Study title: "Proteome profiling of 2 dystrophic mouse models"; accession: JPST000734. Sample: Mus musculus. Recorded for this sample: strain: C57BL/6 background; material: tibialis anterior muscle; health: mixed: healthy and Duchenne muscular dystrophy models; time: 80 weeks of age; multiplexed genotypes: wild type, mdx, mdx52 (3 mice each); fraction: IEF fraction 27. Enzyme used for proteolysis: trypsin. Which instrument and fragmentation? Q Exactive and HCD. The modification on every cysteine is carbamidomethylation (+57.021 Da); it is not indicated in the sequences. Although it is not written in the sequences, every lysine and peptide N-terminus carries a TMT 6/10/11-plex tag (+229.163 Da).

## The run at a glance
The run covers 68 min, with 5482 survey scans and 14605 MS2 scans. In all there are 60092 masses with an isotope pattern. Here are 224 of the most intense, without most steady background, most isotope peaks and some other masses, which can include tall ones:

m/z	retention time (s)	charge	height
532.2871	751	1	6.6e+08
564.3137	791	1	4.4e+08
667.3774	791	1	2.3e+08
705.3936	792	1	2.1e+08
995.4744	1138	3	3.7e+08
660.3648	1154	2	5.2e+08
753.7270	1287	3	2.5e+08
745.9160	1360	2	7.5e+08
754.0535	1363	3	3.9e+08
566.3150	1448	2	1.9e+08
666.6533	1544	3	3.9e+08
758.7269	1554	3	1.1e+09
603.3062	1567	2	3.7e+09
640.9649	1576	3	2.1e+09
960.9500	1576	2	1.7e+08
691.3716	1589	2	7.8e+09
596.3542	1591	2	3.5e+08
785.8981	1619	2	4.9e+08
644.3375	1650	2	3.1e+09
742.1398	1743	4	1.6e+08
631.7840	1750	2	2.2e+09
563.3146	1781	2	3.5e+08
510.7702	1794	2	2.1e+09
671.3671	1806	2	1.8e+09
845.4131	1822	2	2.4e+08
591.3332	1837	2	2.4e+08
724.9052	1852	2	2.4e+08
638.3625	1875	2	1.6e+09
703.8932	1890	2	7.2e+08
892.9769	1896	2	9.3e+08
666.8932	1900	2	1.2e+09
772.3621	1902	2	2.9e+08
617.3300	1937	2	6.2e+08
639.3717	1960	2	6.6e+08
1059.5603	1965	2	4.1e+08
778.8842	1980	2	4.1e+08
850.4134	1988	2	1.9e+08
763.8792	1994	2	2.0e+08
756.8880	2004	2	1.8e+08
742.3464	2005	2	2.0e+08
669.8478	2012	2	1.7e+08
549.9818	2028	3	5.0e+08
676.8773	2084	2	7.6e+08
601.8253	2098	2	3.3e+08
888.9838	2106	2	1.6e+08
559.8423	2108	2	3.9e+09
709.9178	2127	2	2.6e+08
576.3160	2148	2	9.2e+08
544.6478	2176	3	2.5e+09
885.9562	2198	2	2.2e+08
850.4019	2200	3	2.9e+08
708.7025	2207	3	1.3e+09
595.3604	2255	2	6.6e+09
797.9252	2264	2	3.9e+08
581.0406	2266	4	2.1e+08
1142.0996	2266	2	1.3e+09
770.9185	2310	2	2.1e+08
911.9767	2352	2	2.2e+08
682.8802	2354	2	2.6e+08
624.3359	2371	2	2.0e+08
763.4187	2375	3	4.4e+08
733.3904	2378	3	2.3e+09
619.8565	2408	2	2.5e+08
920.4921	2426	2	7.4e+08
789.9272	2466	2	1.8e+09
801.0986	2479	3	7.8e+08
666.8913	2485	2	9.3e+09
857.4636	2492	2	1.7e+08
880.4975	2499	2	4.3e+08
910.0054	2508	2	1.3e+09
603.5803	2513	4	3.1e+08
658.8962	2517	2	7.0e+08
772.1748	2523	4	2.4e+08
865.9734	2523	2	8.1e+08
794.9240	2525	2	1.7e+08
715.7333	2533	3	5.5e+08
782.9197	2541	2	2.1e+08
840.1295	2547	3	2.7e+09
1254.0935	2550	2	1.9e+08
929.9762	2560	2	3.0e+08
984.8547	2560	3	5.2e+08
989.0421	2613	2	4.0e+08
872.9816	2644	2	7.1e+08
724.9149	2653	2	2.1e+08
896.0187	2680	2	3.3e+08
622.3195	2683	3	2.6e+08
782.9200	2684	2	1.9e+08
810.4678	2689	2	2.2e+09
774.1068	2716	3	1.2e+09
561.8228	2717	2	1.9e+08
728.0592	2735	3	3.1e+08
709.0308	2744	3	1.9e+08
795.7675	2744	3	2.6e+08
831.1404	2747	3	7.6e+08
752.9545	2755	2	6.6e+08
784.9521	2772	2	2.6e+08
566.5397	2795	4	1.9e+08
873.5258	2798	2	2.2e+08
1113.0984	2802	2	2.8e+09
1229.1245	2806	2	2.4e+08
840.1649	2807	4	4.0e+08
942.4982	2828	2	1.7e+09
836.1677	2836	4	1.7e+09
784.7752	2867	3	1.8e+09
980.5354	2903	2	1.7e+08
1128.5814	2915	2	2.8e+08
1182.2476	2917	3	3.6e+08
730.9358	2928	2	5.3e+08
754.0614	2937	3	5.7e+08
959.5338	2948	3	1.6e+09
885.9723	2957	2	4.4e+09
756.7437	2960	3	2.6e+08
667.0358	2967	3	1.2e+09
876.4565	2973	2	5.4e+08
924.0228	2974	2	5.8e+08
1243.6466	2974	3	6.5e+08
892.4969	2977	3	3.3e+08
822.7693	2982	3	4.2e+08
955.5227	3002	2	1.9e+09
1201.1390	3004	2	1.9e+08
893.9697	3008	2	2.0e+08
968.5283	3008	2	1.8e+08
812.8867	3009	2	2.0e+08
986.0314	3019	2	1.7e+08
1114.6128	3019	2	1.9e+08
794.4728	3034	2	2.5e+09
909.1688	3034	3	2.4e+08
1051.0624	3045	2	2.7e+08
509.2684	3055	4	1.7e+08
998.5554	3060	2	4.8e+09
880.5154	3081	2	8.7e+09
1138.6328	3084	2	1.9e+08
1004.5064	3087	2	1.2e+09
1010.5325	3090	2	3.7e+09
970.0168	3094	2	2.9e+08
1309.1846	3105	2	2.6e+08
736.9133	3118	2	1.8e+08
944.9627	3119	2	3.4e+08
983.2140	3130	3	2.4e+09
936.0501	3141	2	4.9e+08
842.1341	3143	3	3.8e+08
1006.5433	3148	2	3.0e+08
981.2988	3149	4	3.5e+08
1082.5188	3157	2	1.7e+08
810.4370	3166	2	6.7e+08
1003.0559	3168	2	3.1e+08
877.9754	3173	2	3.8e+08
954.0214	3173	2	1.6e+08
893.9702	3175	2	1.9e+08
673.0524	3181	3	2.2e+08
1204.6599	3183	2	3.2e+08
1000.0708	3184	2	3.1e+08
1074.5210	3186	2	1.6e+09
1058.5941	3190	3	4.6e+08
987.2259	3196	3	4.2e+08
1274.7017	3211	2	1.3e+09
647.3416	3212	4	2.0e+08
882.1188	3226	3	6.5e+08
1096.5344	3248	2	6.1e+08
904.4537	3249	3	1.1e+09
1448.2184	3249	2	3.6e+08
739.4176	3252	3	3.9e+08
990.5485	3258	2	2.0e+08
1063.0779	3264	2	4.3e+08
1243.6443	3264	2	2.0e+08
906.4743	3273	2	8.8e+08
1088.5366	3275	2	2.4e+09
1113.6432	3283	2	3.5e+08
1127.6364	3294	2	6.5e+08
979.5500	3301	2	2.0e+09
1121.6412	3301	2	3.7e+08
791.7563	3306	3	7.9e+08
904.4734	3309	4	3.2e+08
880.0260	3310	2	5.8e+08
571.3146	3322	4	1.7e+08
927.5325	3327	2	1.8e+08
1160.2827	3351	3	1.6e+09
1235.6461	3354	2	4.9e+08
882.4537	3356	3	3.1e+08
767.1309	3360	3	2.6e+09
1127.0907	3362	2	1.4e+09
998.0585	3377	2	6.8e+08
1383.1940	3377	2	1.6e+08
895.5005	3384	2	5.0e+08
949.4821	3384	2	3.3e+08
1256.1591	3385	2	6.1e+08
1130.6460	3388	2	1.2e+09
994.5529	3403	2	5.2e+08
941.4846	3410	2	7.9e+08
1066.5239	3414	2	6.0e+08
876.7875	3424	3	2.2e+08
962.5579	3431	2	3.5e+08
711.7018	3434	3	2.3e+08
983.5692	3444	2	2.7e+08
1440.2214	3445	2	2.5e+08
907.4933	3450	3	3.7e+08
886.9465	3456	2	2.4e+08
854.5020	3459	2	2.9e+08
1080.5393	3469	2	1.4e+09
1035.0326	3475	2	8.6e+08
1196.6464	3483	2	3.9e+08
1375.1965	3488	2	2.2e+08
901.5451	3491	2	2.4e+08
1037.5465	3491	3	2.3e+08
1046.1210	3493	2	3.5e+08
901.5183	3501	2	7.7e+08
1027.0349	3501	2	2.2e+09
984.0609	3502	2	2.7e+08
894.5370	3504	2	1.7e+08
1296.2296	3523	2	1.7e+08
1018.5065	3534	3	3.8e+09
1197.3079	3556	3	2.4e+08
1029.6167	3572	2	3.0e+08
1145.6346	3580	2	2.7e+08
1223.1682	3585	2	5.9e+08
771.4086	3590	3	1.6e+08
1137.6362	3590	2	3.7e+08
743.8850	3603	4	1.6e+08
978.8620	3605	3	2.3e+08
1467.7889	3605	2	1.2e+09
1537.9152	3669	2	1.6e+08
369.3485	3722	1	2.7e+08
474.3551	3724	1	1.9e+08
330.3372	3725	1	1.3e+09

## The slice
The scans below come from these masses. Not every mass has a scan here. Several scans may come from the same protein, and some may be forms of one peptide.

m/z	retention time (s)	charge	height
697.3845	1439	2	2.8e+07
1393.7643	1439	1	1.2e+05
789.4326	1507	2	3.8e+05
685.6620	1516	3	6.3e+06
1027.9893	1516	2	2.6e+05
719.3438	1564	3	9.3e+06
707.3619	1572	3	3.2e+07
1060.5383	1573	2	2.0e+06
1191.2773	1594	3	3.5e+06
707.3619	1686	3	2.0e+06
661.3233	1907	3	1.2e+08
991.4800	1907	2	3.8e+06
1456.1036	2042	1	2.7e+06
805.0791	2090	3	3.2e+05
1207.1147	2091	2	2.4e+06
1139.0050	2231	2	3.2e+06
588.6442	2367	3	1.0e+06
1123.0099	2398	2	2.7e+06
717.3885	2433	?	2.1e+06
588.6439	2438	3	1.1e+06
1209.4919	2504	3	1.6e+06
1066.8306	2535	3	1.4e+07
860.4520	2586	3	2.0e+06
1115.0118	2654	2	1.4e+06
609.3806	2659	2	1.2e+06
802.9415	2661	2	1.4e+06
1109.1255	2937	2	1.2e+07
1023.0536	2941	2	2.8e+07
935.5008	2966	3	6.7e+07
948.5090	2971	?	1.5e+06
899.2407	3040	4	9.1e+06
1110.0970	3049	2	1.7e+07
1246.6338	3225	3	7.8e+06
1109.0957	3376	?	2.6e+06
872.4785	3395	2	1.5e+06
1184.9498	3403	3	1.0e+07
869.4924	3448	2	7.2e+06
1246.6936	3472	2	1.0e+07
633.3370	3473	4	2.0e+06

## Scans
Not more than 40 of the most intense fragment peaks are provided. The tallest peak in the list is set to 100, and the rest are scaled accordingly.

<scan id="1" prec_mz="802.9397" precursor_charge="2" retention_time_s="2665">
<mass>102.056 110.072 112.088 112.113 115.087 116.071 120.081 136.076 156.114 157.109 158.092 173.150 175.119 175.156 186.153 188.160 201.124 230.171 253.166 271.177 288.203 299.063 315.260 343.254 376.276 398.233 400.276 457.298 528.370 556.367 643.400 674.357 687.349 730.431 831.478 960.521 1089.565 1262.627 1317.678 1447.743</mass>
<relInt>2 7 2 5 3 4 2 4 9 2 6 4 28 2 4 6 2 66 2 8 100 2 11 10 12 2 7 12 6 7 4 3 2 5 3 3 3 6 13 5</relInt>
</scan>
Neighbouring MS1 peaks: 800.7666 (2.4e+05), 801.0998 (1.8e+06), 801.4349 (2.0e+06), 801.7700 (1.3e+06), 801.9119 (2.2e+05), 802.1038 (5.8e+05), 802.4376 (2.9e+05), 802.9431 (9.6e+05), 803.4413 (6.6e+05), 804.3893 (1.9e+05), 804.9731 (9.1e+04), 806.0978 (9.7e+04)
Annotated peaks:
175.119,y1 +R
288.203,y2 +I
1262.627,y12
343.254,b1 +L
400.276,b2 +G
457.298,b3 +G
556.367,b4 +V
643.400,b5 +S
730.431,b6 +S
831.478,b7 +T
960.521,b8 +E
1089.565,b9 +E
1317.678,b11 +LD
157.109,y1-H2O
158.092,y1-NH3
271.177,y2-NH3
315.260,a1
528.370,a4
102.056,Imm-E
112.088,Imm-R-NH3
230.171,tag ion
Candidate peptides:
* LGGVSSTEELDIR	99%

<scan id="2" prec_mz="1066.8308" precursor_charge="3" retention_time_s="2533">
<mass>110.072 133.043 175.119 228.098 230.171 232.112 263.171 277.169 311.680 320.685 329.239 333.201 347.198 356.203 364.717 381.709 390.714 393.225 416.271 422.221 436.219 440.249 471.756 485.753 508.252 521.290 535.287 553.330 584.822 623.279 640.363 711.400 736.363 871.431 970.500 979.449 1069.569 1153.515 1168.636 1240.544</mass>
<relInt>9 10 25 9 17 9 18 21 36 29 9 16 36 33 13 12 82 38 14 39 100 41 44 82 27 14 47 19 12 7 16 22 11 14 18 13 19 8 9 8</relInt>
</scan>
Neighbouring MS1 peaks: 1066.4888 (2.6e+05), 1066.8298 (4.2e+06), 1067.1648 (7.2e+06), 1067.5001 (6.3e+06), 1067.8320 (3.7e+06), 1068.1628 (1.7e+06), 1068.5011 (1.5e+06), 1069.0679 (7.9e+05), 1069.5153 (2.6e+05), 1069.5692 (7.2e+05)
Annotated peaks:
175.119,y1 +R
393.225,y3 +AF
508.252,y4 +D
623.279,y5 +D
736.363,y6 +L
979.449,y9 +GGE
1153.515,y11 +SS
1240.544,y12 +S
329.239,b1 +V
416.271,b2 +S
553.330,b3 +H
277.169,b3 2+
640.363,b4 +S
320.685,b4 2+
711.400,b5 +A
356.203,b5 2+
871.431,b6 +C
436.219,b6 2+
970.500,b7 +V
485.753,b7 2+
1069.569,b8 +V
535.287,b8 2+
1168.636,b9 +V
584.822,b9 2+
311.680,b4-H2O 2+
347.198,b5-H2O 2+
110.072,Imm-H
133.043,Imm-C(cam)
230.171,tag ion
Candidate peptides:
* VSHSACVVVSGTESEAESSSGGELDDAFR	99%

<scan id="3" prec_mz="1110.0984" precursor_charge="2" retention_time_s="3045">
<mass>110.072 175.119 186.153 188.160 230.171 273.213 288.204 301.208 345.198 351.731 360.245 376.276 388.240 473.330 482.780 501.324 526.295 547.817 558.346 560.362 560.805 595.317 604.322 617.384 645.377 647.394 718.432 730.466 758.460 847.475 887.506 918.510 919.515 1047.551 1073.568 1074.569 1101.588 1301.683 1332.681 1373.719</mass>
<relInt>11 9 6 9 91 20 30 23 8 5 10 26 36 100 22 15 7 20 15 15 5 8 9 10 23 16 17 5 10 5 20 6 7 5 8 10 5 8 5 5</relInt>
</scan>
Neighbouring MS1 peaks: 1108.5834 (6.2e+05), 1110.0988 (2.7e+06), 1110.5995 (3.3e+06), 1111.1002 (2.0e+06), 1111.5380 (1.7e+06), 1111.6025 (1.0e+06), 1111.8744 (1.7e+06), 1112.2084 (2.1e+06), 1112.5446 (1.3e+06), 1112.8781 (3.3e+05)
Annotated peaks:
376.276,y1 +K
473.330,y2 +P
560.362,y3 +S
647.394,y4 +S
718.432,y5 +A
847.475,y6 +E
918.510,y7 +A
1047.551,y8 +E
1332.681,y11 +GEV
301.208,b1 +A
388.240,b2 +S
501.324,b3 +L
558.346,b4 +G
645.377,b5 +S
758.460,b6 +L
887.506,b7 +E
1073.568,b9 +GE
1301.683,b11 +VE
273.213,a1
360.245,a2
617.384,a5
730.466,a6
1101.588,parent-NH3 2+
230.171,tag ion
919.515,y7 iso1
1074.569,b9 iso1
Candidate peptides:
* ASLGSLEGEVEAEASSPK	99%

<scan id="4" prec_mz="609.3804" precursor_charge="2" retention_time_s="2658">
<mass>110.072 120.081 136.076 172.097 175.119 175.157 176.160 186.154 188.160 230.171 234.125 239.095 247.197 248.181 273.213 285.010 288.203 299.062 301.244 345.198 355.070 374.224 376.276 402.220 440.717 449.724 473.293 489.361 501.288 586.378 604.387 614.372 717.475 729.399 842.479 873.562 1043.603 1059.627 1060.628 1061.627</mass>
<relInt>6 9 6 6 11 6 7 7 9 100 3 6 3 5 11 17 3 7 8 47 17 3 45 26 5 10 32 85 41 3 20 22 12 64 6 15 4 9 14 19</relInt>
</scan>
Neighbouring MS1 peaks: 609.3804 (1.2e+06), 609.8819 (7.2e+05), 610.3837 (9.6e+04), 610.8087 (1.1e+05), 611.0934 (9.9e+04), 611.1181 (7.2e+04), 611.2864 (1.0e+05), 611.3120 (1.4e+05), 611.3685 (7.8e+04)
Annotated peaks:
376.276,y1 +K
489.361,y2 +L
604.387,y3 +D
717.475,y4 +L
873.562,y6 +GV
345.198,b1 +D
402.220,b2 +G
501.288,b3 +V
614.372,b4 +L
729.399,b5 +D
842.479,b6 +L
586.378,y3-H2O
374.224,a2
473.293,a3
230.171,tag ion
Candidate peptides:
* DGVLDLK	99%

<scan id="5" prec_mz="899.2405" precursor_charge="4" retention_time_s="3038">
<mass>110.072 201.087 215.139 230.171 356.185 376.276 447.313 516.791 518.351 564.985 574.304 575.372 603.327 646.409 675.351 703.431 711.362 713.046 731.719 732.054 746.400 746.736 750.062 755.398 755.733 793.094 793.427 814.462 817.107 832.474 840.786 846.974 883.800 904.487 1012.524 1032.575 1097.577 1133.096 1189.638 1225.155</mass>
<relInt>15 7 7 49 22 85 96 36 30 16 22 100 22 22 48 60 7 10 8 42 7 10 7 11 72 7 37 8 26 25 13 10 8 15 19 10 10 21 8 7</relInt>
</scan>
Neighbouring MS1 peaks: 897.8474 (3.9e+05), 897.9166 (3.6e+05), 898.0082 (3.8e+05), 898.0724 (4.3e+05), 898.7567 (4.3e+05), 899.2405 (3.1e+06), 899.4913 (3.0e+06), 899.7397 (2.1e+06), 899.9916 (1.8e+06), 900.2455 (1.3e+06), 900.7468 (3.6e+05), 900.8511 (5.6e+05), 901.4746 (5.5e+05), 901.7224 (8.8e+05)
Annotated peaks:
376.276,y1 +K
447.313,y2 +A
518.351,y3 +A
575.372,y4 +G
646.409,y5 +A
703.431,y6 +G
832.474,y7 +E
1032.575,b5
516.791,b5 2+
846.974,b9 2+
564.985,b9 3+
904.487,b10 2+ +D
603.327,b10 3+
1012.524,b12 2+ +TD
675.351,b12 3+
713.046,b13 3+ +L
1097.577,b14 2+ +G
732.054,b14 3+
1133.096,b15 2+ +A
755.733,b15 3+
1189.638,b16 2+ +L
793.427,b16 3+
1225.155,b17 2+ +A
817.107,b17 3+
840.786,b18 3+ +A
883.800,b19 3+ +E
814.462,y7-H2O
201.087,internal AE
230.171,tag ion
Candidate peptides:
* NKSEDSTKDDTDLGALAAEIEGAGAAK	99%

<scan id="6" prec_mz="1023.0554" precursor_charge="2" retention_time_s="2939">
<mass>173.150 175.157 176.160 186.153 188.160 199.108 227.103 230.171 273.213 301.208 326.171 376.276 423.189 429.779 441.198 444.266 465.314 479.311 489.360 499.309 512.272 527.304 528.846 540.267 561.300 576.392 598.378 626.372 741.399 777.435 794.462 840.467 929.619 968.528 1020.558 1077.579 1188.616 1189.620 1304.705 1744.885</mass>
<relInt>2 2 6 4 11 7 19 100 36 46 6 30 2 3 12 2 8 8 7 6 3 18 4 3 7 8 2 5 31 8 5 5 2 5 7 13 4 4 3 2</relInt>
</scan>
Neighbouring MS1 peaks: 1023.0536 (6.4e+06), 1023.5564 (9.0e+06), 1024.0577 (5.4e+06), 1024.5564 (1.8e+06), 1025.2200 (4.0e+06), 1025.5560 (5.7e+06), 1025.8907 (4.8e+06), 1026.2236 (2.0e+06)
Annotated peaks:
376.276,y1 +K
489.360,y2 +L
576.392,y3 +S
794.462,y4 +W[Dioxidation]
1020.558,y6 +PE
1077.579,y7 +G
1304.705,y9 +VQ
1744.885,y13
301.208,b1 +A
527.304,b3 +PE
626.372,b4 +V
741.399,b5 +D
840.467,b6 +V
968.528,b7 +Q
777.435,y4-NH3
1188.616,y8-NH3
273.213,a1
499.309,a3
598.378,a4
199.108,internal PE-CO
227.103,internal PE
326.171,internal PEV
441.198,internal PEVD
540.267,internal PEVDV
230.171,tag ion
1189.620,y8-NH3 iso1
Candidate peptides:
* APEVDVQGPEW[Dioxidation]SLK	90%

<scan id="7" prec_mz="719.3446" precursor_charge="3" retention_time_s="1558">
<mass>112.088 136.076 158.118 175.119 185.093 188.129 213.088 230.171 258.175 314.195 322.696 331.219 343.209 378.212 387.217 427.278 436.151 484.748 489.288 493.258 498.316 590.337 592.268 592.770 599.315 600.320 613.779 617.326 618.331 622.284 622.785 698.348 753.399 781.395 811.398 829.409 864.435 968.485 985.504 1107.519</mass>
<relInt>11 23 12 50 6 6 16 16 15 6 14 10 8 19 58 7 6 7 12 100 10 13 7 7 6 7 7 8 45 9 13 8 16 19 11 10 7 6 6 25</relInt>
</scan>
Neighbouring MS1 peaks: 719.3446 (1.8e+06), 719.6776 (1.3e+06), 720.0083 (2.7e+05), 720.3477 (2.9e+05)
Annotated peaks:
175.119,y1 +R
258.175,y4 2+ +ALR
322.696,y5 2+ +E
387.217,y6 2+ +E
985.504,y8 +PD
493.258,y8 2+
331.219,b1 +T
489.288,b3 +GT
618.331,b4 +E
781.395,b5 +Y
314.195,y2-NH3
427.278,y3-NH3
498.316,y4-NH3
378.212,y6-H2O 2+
968.485,y8-NH3
484.748,y8-NH3 2+
600.320,b4-H2O
864.435,b6-CH4SO
1107.519,b8-CH4SO
590.337,a4
753.399,a5
185.093,internal DP-CO
213.088,internal DP
112.088,Imm-R-NH3
136.076,Imm-Y
230.171,tag ion
Candidate peptides:
* TGTEYM[Oxidation]QDPDEEALRR	99%

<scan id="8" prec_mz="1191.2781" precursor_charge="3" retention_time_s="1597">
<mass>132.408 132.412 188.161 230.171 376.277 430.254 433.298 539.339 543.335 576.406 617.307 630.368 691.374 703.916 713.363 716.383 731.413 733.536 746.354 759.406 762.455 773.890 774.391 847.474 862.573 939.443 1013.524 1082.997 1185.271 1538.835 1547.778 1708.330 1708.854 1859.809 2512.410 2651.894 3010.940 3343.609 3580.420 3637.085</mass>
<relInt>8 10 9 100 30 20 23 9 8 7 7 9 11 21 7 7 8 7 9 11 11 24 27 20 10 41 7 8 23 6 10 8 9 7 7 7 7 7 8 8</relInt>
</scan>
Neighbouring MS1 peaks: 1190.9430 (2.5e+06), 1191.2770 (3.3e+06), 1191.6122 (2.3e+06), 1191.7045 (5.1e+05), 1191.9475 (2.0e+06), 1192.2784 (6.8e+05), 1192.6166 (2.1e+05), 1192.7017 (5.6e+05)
Annotated peaks:
376.277,y1 +K
733.536,y2 +K
862.573,y3 +E
539.339,y5 2+ +SQ
703.916,y8 2+ +LSE
847.474,y11 2+ +TGE
617.307,b4
746.354,b5 +E
716.383,b9 2+
773.890,b10 2+ +D
939.443,b13 2+ +SED
1082.997,b16 2+ +TGE
1185.271,parent-NH3 3+
230.171,tag ion
774.391,b10 2+ iso1
Candidate peptides:
* SGENEAQKEDSEDTGELSESQEKK selected as M+1	90%

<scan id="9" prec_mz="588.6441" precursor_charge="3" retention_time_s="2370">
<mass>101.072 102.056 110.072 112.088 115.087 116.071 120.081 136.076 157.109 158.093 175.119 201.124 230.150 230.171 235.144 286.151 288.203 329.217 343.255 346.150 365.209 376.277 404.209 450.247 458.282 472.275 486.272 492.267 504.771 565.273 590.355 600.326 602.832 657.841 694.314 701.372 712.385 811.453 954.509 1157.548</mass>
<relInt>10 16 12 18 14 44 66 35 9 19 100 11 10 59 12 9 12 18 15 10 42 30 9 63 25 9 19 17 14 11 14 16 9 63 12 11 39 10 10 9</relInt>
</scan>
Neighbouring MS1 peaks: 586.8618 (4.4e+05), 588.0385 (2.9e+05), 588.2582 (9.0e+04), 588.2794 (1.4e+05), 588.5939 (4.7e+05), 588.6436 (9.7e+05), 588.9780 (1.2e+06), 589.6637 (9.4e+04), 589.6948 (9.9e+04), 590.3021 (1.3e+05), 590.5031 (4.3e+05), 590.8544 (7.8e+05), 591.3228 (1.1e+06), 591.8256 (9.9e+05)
Annotated peaks:
175.119,y1 +R
450.247,y3 +FQ
565.273,y4 +D
694.314,y5 +E
343.255,b1 +L
458.282,b2 +D
365.209,b4 2+ +RD
486.272,b6 2+ +VE[Methyl]
600.326,b8 2+ +VE
657.841,b9 2+ +D
157.109,y1-H2O
158.093,y1-NH3
286.151,y2-NH3
712.385,b4-NH3
811.453,b5-NH3
954.509,b6-NH3
101.072,Imm-Q
102.056,Imm-E
112.088,Imm-R-NH3
120.081,Imm-F
230.171,tag ion
Candidate peptides:
* LDRDVE[Methyl]VEDFQR	90%

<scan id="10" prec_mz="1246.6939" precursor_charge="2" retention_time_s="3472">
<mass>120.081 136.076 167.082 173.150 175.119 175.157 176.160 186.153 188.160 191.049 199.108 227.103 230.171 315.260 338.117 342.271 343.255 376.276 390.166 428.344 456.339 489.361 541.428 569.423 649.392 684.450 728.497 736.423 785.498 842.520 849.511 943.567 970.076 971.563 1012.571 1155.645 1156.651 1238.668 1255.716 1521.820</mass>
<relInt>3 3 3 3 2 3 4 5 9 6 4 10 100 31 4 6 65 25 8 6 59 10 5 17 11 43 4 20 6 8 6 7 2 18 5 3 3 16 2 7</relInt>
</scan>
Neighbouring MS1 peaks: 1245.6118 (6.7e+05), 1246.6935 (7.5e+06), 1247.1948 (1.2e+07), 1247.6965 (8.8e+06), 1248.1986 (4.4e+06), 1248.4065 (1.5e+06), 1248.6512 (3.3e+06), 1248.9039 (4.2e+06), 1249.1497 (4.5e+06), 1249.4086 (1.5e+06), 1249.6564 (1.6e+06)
Annotated peaks:
376.276,y1 +K
489.361,y2 +L
649.392,y3 +C
736.423,y4 +S
849.511,y5 +I
1012.571,y6 +Y
1238.668,y8 +PE
1521.820,y11 +PSV
343.255,b1 +I
456.339,b2 +L
569.423,b3 +I
684.450,b4 +D
785.498,b5 +T
842.520,b6 +G
971.563,b7 +E
1155.645,b9 +PS
315.260,a1
428.344,a2
541.428,a3
943.567,a7
199.108,internal EP-CO
227.103,internal EP
390.166,internal PEY
136.076,Imm-Y
230.171,tag ion
1156.651,b9 iso1
Candidate peptides:
* ILIDTGEPSVPEYISCLK	99%

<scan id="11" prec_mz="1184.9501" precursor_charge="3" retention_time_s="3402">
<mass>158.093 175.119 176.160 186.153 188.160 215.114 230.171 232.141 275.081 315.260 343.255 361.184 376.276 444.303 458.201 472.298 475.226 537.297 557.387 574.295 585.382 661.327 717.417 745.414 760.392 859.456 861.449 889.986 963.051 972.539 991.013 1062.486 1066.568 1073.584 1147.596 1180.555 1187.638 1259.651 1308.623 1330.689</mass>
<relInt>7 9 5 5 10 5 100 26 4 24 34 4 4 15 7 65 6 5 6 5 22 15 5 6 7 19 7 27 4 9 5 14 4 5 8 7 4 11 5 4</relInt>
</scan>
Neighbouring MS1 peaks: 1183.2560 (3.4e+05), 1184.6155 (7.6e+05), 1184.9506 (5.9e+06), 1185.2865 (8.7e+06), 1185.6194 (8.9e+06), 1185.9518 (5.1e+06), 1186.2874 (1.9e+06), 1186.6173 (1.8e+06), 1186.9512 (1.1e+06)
Annotated peaks:
175.119,y1 +R
232.141,y2 +G
361.184,y3 +E
475.226,y4 +N
574.295,y5 +V
661.327,y6 +S
760.392,y7 +V
861.449,y8 +T
1180.555,y10 +TW[Dioxidation]
1308.623,y11 +Q
889.986,y13 2+ +KL
991.013,y15 2+ +SD
1147.596,y18 2+ +ALE
343.255,b1 +L
472.298,b2 +E
585.382,b3 +I
745.414,b4 +C
859.456,b5 +N
972.539,b6 +L
1073.584,b7 +T
1259.651,b9 +AD
1330.689,b10 +A
1066.568,b15 2+
158.093,y1-NH3
215.114,y2-NH3
458.201,y4-NH3
1062.486,y9-NH3
315.260,a1
444.303,a2
557.387,a3
717.417,a4
275.081,internal CN
230.171,tag ion
Candidate peptides:
* LEICNLTADALESDKLQTW[Dioxidation]TVSVNEGR	90%

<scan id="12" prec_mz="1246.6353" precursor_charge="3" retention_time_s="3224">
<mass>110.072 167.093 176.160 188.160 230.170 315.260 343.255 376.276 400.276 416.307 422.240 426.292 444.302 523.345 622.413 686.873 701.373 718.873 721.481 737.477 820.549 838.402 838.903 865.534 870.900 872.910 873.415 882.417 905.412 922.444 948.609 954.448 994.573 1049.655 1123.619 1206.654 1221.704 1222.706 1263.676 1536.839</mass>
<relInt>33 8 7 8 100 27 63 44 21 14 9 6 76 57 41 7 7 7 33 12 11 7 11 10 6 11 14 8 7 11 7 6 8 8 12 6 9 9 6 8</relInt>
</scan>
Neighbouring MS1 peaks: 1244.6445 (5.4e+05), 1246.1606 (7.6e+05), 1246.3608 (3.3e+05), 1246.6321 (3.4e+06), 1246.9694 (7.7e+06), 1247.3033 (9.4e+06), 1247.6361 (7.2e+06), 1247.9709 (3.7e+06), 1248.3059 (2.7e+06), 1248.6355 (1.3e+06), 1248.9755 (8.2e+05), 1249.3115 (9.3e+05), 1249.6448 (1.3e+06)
Annotated peaks:
376.276,y1 +K
523.345,y2 +F
622.413,y3 +V
721.481,y4 +V
820.549,y5 +V
948.609,y6 +Q
1049.655,y7 +T
1221.704,y9 +GD
1536.839,y12 +SEV
343.255,b1 +L
444.302,b2 +T
737.477,b5 +PPV
865.534,b6 +Q
994.573,b7 +E
1123.619,b8 +E
426.292,b2-H2O
1206.654,b9-CH4SO
1263.676,b10-CH4SO
954.448,b15-H2O 2+
315.260,a1
416.307,a2
422.240,internal PPVQ
110.072,Imm-H
230.170,tag ion
1222.706,y9 iso1
Candidate peptides:
* LTPPVQEEM[Oxidation]GHCDSVYLSEVGDTQVVVFK	99%

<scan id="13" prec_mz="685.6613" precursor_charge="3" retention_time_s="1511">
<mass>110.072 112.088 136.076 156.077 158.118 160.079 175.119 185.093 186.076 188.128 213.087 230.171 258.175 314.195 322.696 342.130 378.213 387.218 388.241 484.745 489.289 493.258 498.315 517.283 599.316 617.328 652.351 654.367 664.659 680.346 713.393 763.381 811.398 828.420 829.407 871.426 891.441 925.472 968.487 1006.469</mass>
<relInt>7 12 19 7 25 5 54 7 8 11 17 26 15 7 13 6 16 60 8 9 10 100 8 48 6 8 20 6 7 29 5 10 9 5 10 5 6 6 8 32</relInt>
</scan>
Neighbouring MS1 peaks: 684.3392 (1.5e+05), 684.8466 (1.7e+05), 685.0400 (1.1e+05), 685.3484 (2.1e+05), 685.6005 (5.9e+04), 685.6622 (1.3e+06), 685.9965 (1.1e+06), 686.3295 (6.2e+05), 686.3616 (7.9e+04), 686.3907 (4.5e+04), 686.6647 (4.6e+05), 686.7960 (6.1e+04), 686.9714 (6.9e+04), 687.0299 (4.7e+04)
Compared with scan 7, the neutral mass is about 101.05 Da lighter. The peaks in common include that scan's y1, y4 2+, y5 2+, y6 2+ and y8 2+. Shifted by that mass: scan 7's b3 to 388.241 (b2 here), b4 to 517.283 (b3 here), b5 to 680.346 (b4 here).
Annotated peaks:
175.119,y1 +R
258.175,y4 2+ +ALR
322.696,y5 2+ +E
387.218,y6 2+ +E
493.258,y8 2+ +PD
388.241,b2 +GT
517.283,b3 +E
680.346,b4 +Y
314.195,y2-NH3
498.315,y4-NH3
378.213,y6-H2O 2+
871.426,y7-NH3
968.487,y8-NH3
484.745,y8-NH3 2+
763.381,b5-CH4SO
891.441,b6-CH4SO
1006.469,b7-CH4SO
489.289,a3
652.351,a4
185.093,internal DP-CO
213.087,internal DP
342.130,internal PDE
112.088,Imm-R-NH3
136.076,Imm-Y
230.171,tag ion
Candidate peptides:
* GTEYM[Oxidation]QDPDEEALRR	99%

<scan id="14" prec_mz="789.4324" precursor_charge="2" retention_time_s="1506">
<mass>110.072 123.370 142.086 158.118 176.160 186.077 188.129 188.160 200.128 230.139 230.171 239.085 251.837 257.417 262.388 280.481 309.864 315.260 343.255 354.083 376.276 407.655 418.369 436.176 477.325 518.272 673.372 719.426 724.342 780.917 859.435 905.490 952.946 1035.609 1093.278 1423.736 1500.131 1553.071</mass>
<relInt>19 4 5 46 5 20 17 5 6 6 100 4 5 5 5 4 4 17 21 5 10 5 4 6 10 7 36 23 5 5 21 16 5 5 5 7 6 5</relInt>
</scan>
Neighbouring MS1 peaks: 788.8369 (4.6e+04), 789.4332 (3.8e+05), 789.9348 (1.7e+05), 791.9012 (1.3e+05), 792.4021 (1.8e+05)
Annotated peaks:
376.276,y1 +K
477.325,y2 +T
719.426,y4 +NQ
905.490,y6 +AD
343.255,b1 +L
673.372,b4 +SQD
859.435,b6 +AD
315.260,a1
780.917,parent-NH3 2+
230.171,tag ion
Candidate peptides:
* LSQDADNQTK	98%

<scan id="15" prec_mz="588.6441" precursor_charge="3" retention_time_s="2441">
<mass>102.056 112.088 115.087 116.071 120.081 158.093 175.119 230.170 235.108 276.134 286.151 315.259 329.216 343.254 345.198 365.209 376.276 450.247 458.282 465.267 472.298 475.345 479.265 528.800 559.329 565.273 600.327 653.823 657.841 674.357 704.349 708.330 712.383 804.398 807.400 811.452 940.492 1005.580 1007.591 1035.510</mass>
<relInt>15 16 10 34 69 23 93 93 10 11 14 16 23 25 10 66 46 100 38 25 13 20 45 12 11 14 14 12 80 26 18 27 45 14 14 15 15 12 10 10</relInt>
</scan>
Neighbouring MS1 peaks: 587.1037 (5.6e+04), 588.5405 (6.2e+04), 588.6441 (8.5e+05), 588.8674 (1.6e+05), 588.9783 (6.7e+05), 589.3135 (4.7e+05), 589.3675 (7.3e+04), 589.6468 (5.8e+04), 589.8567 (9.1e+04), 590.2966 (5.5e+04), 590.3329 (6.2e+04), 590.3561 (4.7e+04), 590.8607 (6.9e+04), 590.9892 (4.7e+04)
The same precursor as scan 9. A modification may sit on another residue here, which would move the fragments between the two sites. Shared peaks include that scan's b1, b2, b4 2+, b8 2+, b9 2+, y1, y3 and y4.
Annotated peaks:
175.119,y1 +R
450.247,y3 +FQ
565.273,y4 +D
708.330,y5 +E[Methyl]
807.400,y6 +V
1035.510,y8 +VE
653.823,y10 2+ +RD
343.254,b1 +L
458.282,b2 +D
365.209,b4 2+ +RD
479.265,b6 2+ +VE
528.800,b7 2+ +V
600.327,b8 2+ +E[Methyl]
657.841,b9 2+ +D
158.093,y1-NH3
286.151,y2-NH3
712.383,b4-NH3
811.452,b5-NH3
940.492,b6-NH3
315.259,a1
276.134,internal FQ
102.056,Imm-E
112.088,Imm-R-NH3
120.081,Imm-F
230.170,tag ion
Candidate peptides:
* LDRDVEVE[Methyl]DFQR	90%

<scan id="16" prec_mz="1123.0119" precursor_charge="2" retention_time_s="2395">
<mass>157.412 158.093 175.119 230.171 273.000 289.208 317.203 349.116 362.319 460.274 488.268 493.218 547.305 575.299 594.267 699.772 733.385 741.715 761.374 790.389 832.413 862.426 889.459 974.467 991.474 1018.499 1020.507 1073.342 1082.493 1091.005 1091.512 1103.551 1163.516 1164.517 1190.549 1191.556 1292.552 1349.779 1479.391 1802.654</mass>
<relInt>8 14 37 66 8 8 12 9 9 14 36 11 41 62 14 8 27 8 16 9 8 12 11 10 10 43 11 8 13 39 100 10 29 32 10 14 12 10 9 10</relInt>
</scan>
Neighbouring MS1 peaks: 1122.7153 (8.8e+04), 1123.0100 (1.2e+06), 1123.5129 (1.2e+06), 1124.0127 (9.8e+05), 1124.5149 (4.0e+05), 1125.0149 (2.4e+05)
Annotated peaks:
175.119,y1 +R
493.218,y4 +CSA
594.267,y5 +T
1082.493,y9
317.203,b1 +S
488.268,b3 +GN
575.299,b4 +S
761.374,b5 +W
862.426,b6 +T
991.474,b7 +E
1163.516,b9 +GD
1292.552,b10 +E
158.093,y1-NH3
790.389,y7-CH4SO
889.459,y8-CH4SO
1018.499,y9-CH4SO
1190.549,y11-CH4SO
289.208,a1
460.274,a3
547.305,a4
733.385,a5
1091.005,parent-CH4SO 2+
349.116,internal TCS
230.171,tag ion
1091.512,parent-CH4SO 2+ iso1
1164.517,b9 iso1
1191.556,y11-CH4SO iso1
Candidate peptides:
* SGNSWTEGDEVM[Oxidation]LTCSAR	99%

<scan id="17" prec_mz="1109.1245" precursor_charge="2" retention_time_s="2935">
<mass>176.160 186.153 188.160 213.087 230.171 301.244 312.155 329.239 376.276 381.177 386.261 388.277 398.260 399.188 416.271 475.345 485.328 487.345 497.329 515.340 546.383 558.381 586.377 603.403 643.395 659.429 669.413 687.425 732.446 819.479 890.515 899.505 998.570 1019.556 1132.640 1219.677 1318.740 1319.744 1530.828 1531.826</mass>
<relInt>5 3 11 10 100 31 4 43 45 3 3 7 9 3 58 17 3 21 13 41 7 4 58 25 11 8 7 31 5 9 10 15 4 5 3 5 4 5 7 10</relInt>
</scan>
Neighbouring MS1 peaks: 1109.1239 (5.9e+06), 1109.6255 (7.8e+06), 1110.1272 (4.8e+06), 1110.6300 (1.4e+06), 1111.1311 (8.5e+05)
Annotated peaks:
376.276,y1 +K
475.345,y2 +V
546.383,y3 +A
603.403,y4 +G
732.446,y5 +E
819.479,y6 +S
890.515,y7 +A
1019.556,y8 +E
1132.640,y9 +L
1219.677,y10 +S
1318.740,y11 +V
1530.828,y13 +PD
329.239,b1 +V
416.271,b2 +S
515.340,b3 +V
586.377,b4 +A
687.425,b5 +T
899.505,b7 +PD
998.570,b8 +V
398.260,b2-H2O
497.329,b3-H2O
669.413,b5-H2O
301.244,a1
388.277,a2
487.345,a3
558.381,a4
659.429,a5
213.087,internal PD
312.155,internal PDV
399.188,internal PDVS
230.171,tag ion
1319.744,y11 iso1
1531.826,y13 iso1
Candidate peptides:
* VSVATPDVSLEASEGAVK	99%

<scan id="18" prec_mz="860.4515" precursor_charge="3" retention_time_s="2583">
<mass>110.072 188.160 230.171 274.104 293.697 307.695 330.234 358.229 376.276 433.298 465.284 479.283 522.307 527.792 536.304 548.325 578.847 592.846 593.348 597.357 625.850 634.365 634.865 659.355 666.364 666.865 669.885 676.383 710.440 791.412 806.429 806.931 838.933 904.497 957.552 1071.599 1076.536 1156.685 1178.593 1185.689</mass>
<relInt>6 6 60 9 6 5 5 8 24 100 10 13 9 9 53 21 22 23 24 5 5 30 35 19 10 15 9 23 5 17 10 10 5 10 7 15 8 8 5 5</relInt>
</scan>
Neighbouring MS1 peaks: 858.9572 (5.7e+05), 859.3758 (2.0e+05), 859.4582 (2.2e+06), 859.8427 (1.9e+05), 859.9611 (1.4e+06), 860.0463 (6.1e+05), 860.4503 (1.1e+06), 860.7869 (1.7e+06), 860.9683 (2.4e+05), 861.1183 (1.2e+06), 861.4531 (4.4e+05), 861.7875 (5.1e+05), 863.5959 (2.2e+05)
Annotated peaks:
376.276,y1 +K
433.298,y2 +G
548.325,y3 +D
676.383,y4 +Q
791.412,y5 +D
904.497,y6 +L
1076.536,y8 +GD
307.695,b3 2+ +VRE
957.552,b6 +ITE
479.283,b6 2+
1071.599,b7 +N
536.304,b7 2+
592.846,b8 2+ +L
666.364,b9 2+ +M[Oxidation]
659.355,y4-NH3
597.357,b3-NH3
710.440,b4-NH3
527.792,b7-NH3 2+
274.104,internal TGD
230.171,tag ion
593.348,b8 2+ iso1
666.865,b9 2+ iso1
Candidate peptides:
* VREITENLM[Oxidation]ATGDLDQDGK	99%

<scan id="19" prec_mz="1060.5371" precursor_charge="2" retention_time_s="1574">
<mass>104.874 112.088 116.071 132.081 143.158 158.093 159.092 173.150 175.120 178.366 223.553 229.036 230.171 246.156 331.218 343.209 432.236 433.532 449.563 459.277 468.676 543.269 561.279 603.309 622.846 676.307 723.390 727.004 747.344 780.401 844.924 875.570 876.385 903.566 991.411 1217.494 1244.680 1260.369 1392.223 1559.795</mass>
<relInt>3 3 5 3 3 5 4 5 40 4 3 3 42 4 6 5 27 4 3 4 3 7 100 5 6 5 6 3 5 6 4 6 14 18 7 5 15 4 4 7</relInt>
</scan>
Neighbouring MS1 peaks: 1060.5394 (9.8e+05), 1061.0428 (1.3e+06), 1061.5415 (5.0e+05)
Annotated peaks:
175.120,y1 +R
246.156,y2 +A
432.236,y3 +W
561.279,y4 +E
676.307,y5 +D
747.344,y6 +A
876.385,y7 +E
991.411,y8 +D
1217.494,y10 +PE
331.218,b1 +T
459.277,b2 +Q
903.566,b4 +SK
1244.680,b7 +PED
622.846,b7 2+
1559.795,b10 +EAD
780.401,b10 2+
844.924,b11 2+ +E
158.093,y1-NH3
543.269,y4-H2O
875.570,a4
112.088,Imm-R-NH3
159.092,Imm-W
230.171,tag ion
Candidate peptides:
* TQSKPEDEADEWAR	99%

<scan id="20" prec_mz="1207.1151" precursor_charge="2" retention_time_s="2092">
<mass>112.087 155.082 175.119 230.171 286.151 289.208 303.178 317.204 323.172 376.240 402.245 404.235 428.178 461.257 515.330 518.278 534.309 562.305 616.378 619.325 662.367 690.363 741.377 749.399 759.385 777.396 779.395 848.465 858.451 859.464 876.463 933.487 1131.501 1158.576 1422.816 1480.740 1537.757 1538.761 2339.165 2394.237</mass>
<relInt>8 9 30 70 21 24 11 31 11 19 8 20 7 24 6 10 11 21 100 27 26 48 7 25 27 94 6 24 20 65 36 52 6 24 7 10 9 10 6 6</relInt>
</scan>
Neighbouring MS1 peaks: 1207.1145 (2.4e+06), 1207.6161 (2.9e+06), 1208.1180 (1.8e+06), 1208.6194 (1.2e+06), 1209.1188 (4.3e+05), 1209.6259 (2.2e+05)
Annotated peaks:
175.119,y1 +R
303.178,y2 +Q
402.245,y3 +V
515.330,y4 +L
616.378,y5 +T
859.464,y7 +QD
1158.576,y10 +PSD
1480.740,y13 +PPQ
1537.757,y14 +G
317.204,b1 +S
404.235,b2 +S
461.257,b3 +G
562.305,b4 +T
619.325,b5 +G
690.363,b6 +A
777.396,b7 +S
876.463,b8 +V
933.487,b9 +G
286.151,y2-NH3
759.385,b7-H2O
858.451,b8-H2O
289.208,a1
376.240,a2
534.309,a4
662.367,a6
749.399,a7
848.465,a8
155.082,internal GP
323.172,internal PPQ
428.178,internal QPSD
112.087,Imm-R-NH3
230.171,tag ion
1538.761,y14 iso1
Candidate peptides:
* SSGTGASVGPPQPSDQDTLVQR	99%

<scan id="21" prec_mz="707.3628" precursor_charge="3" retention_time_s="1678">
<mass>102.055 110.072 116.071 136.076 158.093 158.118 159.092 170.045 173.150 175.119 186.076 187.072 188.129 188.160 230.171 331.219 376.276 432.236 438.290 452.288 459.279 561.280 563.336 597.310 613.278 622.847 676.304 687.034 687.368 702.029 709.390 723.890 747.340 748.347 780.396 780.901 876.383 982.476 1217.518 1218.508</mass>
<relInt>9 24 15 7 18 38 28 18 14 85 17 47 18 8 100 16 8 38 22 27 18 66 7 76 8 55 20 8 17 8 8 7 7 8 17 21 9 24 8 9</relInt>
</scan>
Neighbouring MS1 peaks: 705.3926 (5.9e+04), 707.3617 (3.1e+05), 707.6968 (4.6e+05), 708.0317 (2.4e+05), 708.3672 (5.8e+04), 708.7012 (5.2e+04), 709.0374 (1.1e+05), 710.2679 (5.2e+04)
The same neutral mass as scan 19, in a different charge state, but 2 min later. Shared peaks include that scan's b10 2+, y1, y3, y4, y5, y6, y7 and y10.
Annotated peaks:
175.119,y1 +R
432.236,y3 +WA
561.280,y4 +E
676.304,y5 +D
747.340,y6 +A
876.383,y7 +E
1217.518,y10 +PED
331.219,b1 +T
459.279,b2 +Q
452.288,b4 2+ +SK
622.847,b7 2+ +PED
687.368,b8 2+ +E
780.396,b10 2+ +AD
158.093,y1-NH3
187.072,internal AD
102.055,Imm-E
159.092,Imm-W
230.171,tag ion
780.901,b10 2+ iso1
Candidate peptides:
* TQSKPEDEADEWAR	99%

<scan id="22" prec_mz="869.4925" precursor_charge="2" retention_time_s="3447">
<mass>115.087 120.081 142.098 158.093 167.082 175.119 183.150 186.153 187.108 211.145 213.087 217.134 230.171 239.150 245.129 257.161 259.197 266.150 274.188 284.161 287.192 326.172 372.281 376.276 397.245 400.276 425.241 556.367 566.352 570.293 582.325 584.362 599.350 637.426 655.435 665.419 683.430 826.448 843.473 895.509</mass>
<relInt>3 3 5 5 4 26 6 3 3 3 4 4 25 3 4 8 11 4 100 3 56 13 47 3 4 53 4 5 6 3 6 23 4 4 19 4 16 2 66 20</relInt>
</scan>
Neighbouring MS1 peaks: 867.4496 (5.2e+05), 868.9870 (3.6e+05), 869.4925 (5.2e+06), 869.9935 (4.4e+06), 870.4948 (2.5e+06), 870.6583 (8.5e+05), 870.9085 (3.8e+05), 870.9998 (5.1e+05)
Annotated peaks:
175.119,y1 +R
274.188,y2 +V
599.350,y5 +PLD
843.473,y7 +PF
287.192,b1 +G
400.276,b2 +L
584.362,b4 +PS
683.430,b5 +V
895.509,b7 +PD
158.093,y1-NH3
257.161,y2-NH3
582.325,y5-NH3
826.448,y7-NH3
566.352,b4-H2O
665.419,b5-H2O
259.197,a1
372.281,a2
556.367,a4
655.435,a5
183.150,internal LP-CO
187.108,internal SV
211.145,internal LP
213.087,internal PD
217.134,internal PF-CO
245.129,internal PF
266.150,internal PSV-H2O
284.161,internal PSV
326.172,internal PLD
397.245,internal LPSV
425.241,internal PLDV
570.293,internal PFPLD
120.081,Imm-F
230.171,tag ion
Candidate peptides:
* GLPSVPDPFPLDVR	99%

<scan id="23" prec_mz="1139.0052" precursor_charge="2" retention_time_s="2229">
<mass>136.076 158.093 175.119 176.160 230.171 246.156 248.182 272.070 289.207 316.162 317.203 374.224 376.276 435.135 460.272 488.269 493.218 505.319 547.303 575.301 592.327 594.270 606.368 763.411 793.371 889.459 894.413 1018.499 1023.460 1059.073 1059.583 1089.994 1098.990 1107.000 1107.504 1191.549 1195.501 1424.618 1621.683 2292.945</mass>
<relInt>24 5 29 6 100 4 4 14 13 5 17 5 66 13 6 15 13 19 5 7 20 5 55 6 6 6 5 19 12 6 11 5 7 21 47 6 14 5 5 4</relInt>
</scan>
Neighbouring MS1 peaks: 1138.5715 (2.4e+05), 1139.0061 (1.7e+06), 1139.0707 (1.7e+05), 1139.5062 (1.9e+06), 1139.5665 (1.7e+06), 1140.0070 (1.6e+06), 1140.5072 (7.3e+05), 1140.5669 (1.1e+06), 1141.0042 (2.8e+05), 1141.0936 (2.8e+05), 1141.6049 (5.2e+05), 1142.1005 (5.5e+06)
Compared with scan 16, the neutral mass is about 31.99 Da heavier. The peaks in common include that scan's b1, b3, b4, y1, y4 and y5. Shifted by that mass: scan 16's b5 to 793.371, b6 to 894.413, b7 to 1023.460, b9 to 1195.501.
Annotated peaks:
175.119,y1 +R
246.156,y2 +A
493.218,y4 +CS
594.270,y5 +T
317.203,b1 +S
374.224,b2 +G
488.269,b3 +N
575.301,b4 +S
793.371,b5 +W[Dioxidation]
894.413,b6 +T
1023.460,b7 +E
1195.501,b9 +GD
158.093,y1-NH3
316.162,y3-NH3
889.459,y8-CH4SO
1018.499,y9-CH4SO
289.207,a1
460.272,a3
547.303,a4
1107.000,parent-CH4SO 2+
230.171,tag ion
1107.504,parent-CH4SO 2+ iso1
Candidate peptides:
* SGNSW[Dioxidation]TEGDEVM[Oxidation]LTCSAR	90%

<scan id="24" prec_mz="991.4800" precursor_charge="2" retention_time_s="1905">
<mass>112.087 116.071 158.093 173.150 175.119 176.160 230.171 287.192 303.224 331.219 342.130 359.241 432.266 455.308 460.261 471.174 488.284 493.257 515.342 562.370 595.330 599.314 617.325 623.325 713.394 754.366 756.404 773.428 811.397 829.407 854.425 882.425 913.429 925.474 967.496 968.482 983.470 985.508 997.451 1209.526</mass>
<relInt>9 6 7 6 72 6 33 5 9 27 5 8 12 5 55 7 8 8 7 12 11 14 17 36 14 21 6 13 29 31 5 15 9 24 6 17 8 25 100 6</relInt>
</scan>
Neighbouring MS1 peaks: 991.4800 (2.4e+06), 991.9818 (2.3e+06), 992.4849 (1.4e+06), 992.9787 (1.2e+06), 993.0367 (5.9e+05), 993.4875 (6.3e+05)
Against scan 7, this peptide measures about 174.07 Da lighter. Recurring here: scan 7's b1, y1, y8 and y8 2+.
Annotated peaks:
175.119,y1 +R
515.342,y4 +ALR
773.428,y6 +EE
985.508,y8 +PD
493.257,y8 2+
331.219,b1 +T
460.261,b2 +E
623.325,b3 +Y
754.366,b4 +M
882.425,b5 +Q
997.451,b6 +D
1209.526,b8 +PD
158.093,y1-NH3
756.404,y6-NH3
967.496,y8-H2O
968.482,y8-NH3
303.224,a1
432.266,a2
595.330,a3
854.425,a5
342.130,internal PDE
471.174,internal PDEE
112.087,Imm-R-NH3
230.171,tag ion
Candidate peptides:
* TEYMQDPDEEALRR	99%

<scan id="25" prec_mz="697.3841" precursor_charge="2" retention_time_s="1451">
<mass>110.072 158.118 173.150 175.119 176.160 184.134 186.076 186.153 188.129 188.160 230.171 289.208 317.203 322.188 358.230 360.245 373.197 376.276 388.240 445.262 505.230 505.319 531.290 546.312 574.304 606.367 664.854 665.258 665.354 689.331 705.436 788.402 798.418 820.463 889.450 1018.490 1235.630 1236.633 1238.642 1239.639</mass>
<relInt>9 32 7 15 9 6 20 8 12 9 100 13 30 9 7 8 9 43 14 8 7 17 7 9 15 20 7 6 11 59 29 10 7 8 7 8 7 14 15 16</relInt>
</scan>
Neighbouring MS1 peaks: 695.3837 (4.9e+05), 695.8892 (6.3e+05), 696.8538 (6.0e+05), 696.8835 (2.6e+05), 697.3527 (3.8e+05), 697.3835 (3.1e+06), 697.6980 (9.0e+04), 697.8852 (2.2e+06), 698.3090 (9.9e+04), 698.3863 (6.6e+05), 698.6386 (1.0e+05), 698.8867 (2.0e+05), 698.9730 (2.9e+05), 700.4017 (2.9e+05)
Annotated peaks:
376.276,y1 +K
505.319,y2 +E
606.367,y3 +T
705.436,y4 +V
820.463,y5 +D
317.203,b1 +S
388.240,b2 +A
445.262,b3 +G
574.304,b4 +E
689.331,b5 +D
788.402,b6 +V
889.450,b7 +T
1018.490,b8 +E
289.208,a1
360.245,a2
546.312,a4
230.171,tag ion
Candidate peptides:
* SAGEDVTEK	99%

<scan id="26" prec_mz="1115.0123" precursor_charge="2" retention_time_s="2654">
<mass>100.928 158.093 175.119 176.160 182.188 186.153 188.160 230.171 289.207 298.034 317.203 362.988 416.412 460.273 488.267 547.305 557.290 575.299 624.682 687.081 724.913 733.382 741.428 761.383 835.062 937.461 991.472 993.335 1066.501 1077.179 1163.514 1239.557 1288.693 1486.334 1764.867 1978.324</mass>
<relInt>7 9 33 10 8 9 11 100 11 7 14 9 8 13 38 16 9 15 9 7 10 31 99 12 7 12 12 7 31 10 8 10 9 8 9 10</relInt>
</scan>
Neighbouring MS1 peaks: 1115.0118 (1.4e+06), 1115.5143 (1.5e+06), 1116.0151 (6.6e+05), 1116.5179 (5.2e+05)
Relative to scan 16, the neutral mass is about 16.00 Da lighter. The peaks in common include that scan's b1, b3, b4, b5, b7, b9 and y1. Shifted by that mass: scan 16's y9 to 1066.501.
Annotated peaks:
175.119,y1 +R
937.461,y8
1066.501,y9 +E
317.203,b1 +S
488.267,b3 +GN
575.299,b4 +S
761.383,b5 +W
991.472,b7 +TE
1163.514,b9 +GD
158.093,y1-NH3
557.290,b4-H2O
289.207,a1
460.273,a3
547.305,a4
733.382,a5
230.171,tag ion
Candidate peptides:
* SGNSWTEGDEVMLTCSAR	90%

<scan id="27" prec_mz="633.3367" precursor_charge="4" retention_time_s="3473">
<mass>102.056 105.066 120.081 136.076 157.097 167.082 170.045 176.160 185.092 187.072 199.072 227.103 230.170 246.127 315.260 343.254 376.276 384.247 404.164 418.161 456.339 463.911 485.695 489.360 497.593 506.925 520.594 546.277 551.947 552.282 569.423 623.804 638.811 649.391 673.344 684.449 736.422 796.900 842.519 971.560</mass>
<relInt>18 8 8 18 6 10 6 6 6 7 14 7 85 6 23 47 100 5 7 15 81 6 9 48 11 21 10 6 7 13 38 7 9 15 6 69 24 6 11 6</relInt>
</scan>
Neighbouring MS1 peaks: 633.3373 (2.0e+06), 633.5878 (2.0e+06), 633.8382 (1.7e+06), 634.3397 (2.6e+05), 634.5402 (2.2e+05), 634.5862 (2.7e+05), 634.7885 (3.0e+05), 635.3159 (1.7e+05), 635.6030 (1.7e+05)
Against scan 10, the neutral mass is about 37.94 Da heavier. Recurring here: that scan's b3, b4, b6, b7, y1, y2, y3 and y4.
Annotated peaks:
376.276,y1 +K
489.360,y2 +L
649.391,y3 +C
736.422,y4 +S
638.811,y8 2+
343.254,b1 +I
456.339,b2 +L
569.423,b3 +I
684.449,b4 +D
842.519,b6 +TG
971.560,b7 +E
315.260,a1
157.097,internal PS-CO
167.082,internal PS-H2O
185.092,internal PS
187.072,internal GE
227.103,internal EP
102.056,Imm-E
136.076,Imm-Y
230.170,tag ion
Candidate peptides:
* ILIDTGEPSVPEYISCLK with a calcium ion in place of two protons (+37.947 Da); the site is not settled	90%

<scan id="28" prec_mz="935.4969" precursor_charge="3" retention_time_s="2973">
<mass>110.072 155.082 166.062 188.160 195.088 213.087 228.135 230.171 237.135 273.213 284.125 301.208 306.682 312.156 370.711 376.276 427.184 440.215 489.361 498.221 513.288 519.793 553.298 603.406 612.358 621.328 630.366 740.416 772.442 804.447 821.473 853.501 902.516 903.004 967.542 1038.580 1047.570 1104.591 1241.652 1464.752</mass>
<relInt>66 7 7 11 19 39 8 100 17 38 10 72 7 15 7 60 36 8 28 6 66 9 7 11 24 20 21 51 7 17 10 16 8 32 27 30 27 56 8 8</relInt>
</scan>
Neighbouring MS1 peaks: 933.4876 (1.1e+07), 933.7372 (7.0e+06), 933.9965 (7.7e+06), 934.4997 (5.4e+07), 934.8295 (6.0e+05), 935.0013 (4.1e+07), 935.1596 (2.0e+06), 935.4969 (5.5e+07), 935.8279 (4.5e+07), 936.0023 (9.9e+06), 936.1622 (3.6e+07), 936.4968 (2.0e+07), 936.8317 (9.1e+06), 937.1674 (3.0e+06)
Annotated peaks:
376.276,y1 +K
489.361,y2 +L
603.406,y3 +N
821.473,y4 +W[Dioxidation]
1047.570,y6 +PE
1104.591,y7 +G
1241.652,y8 +H
621.328,y8 2+
301.208,b1 +A
513.288,b3 +PD
612.358,b4 +V
740.416,b5 +Q
853.501,b6 +L
967.542,b7 +N
1038.580,b8 +A
1464.752,b12
804.447,y4-NH3
273.213,a1
155.082,internal GP
195.088,internal HG
213.087,internal PD
228.135,internal VQ
237.135,internal VH
284.125,internal APD
312.156,internal PDV
427.184,internal PDVD
440.215,internal PDVQ
553.298,internal PDVQL
110.072,Imm-H
230.171,tag ion
Candidate peptides:
* APDVQLNAPDVDVHGPEW[Dioxidation]NLK	90%

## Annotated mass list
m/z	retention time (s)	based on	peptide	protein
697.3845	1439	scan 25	SAGEDVTEK	Lrpprc
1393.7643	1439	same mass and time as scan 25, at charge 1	SAGEDVTEK	Lrpprc
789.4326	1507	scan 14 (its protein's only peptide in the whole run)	LSQDADNQTK	Fbxo9 (rests on one peptide)
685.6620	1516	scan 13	GTEYM[Oxidation]QDPDEEALRR	Ldb3
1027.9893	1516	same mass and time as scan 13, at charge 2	GTEYM[Oxidation]QDPDEEALRR	Ldb3
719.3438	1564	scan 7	TGTEYM[Oxidation]QDPDEEALRR	Ldb3
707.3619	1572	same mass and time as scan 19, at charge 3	TQSKPEDEADEWAR	Ldb3
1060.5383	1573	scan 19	TQSKPEDEADEWAR	Ldb3
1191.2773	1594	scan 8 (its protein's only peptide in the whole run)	SGENEAQKEDSEDTGELSESQEKK selected as M+1	Sh3bgr (rests on one peptide)
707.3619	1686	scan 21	TQSKPEDEADEWAR	Ldb3
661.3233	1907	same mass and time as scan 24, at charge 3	TEYMQDPDEEALRR	Ldb3
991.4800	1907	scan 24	TEYMQDPDEEALRR	Ldb3
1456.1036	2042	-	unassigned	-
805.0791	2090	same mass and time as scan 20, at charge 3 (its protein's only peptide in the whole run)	SSGTGASVGPPQPSDQDTLVQR	Pdlim5 (rests on one peptide)
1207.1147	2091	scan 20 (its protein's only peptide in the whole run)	SSGTGASVGPPQPSDQDTLVQR	Pdlim5 (rests on one peptide)
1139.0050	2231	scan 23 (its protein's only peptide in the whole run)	SGNSW[Dioxidation]TEGDEVM[Oxidation]LTCSAR	Bcam (rests on one peptide)
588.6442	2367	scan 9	LDRDVE[Methyl]VEDFQR	Lama4
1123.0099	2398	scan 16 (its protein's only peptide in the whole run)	SGNSWTEGDEVM[Oxidation]LTCSAR	Bcam (rests on one peptide)
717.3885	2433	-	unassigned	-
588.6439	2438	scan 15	LDRDVEVE[Methyl]DFQR	Lama4
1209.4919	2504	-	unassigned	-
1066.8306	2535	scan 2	VSHSACVVVSGTESEAESSSGGELDDAFR	Obscn
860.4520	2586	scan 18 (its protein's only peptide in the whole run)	VREITENLM[Oxidation]ATGDLDQDGK	Lcp1 (rests on one peptide)
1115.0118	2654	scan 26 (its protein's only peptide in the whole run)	SGNSWTEGDEVMLTCSAR	Bcam (rests on one peptide)
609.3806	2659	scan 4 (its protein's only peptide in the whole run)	DGVLDLK	E2f4 (or a close relative) (rests on one peptide)
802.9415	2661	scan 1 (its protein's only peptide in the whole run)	LGGVSSTEELDIR	Rnf20 (rests on one peptide)
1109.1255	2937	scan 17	VSVATPDVSLEASEGAVK	Ahnak
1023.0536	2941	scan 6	APEVDVQGPEW[Dioxidation]SLK	Ahnak
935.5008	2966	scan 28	APDVQLNAPDVDVHGPEW[Dioxidation]NLK	Ahnak
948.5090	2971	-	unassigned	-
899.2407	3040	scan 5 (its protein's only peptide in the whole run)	NKSEDSTKDDTDLGALAAEIEGAGAAK	Eif5b (rests on one peptide)
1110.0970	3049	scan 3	ASLGSLEGEVEAEASSPK	Ahnak
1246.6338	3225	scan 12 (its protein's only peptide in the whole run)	LTPPVQEEM[Oxidation]GHCDSVYLSEVGDTQVVVFK	Cct8 (rests on one peptide)
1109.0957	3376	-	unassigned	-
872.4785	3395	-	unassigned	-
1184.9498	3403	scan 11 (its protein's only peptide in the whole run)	LEICNLTADALESDKLQTW[Dioxidation]TVSVNEGR	Capn3 (rests on one peptide)
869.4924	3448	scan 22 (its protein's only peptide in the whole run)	GLPSVPDPFPLDVR	Lrrc38 (rests on one peptide)
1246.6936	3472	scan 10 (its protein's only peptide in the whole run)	ILIDTGEPSVPEYISCLK	Lactb2 (rests on one peptide)
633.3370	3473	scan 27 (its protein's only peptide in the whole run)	ILIDTGEPSVPEYISCLK with a calcium ion in place of two protons (+37.947 Da) (unlocalised)	Lactb2 (rests on one peptide)

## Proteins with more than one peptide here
- Scans 3, 6, 17 and 28: 4 peptides of AHNAK nucleoprotein (Ahnak, E9Q616). These scans cover residues 1111-1124, 3181-3201, 5165-5182 and 5521-5538 of its 5656 residues.
- Scans 7, 13, 19, 21 and 24: 4 peptides of LIM domain-binding protein 3 (Ldb3, Q9JKS4). These scans cover residues 249-262 and 279-294 of its 723 residues.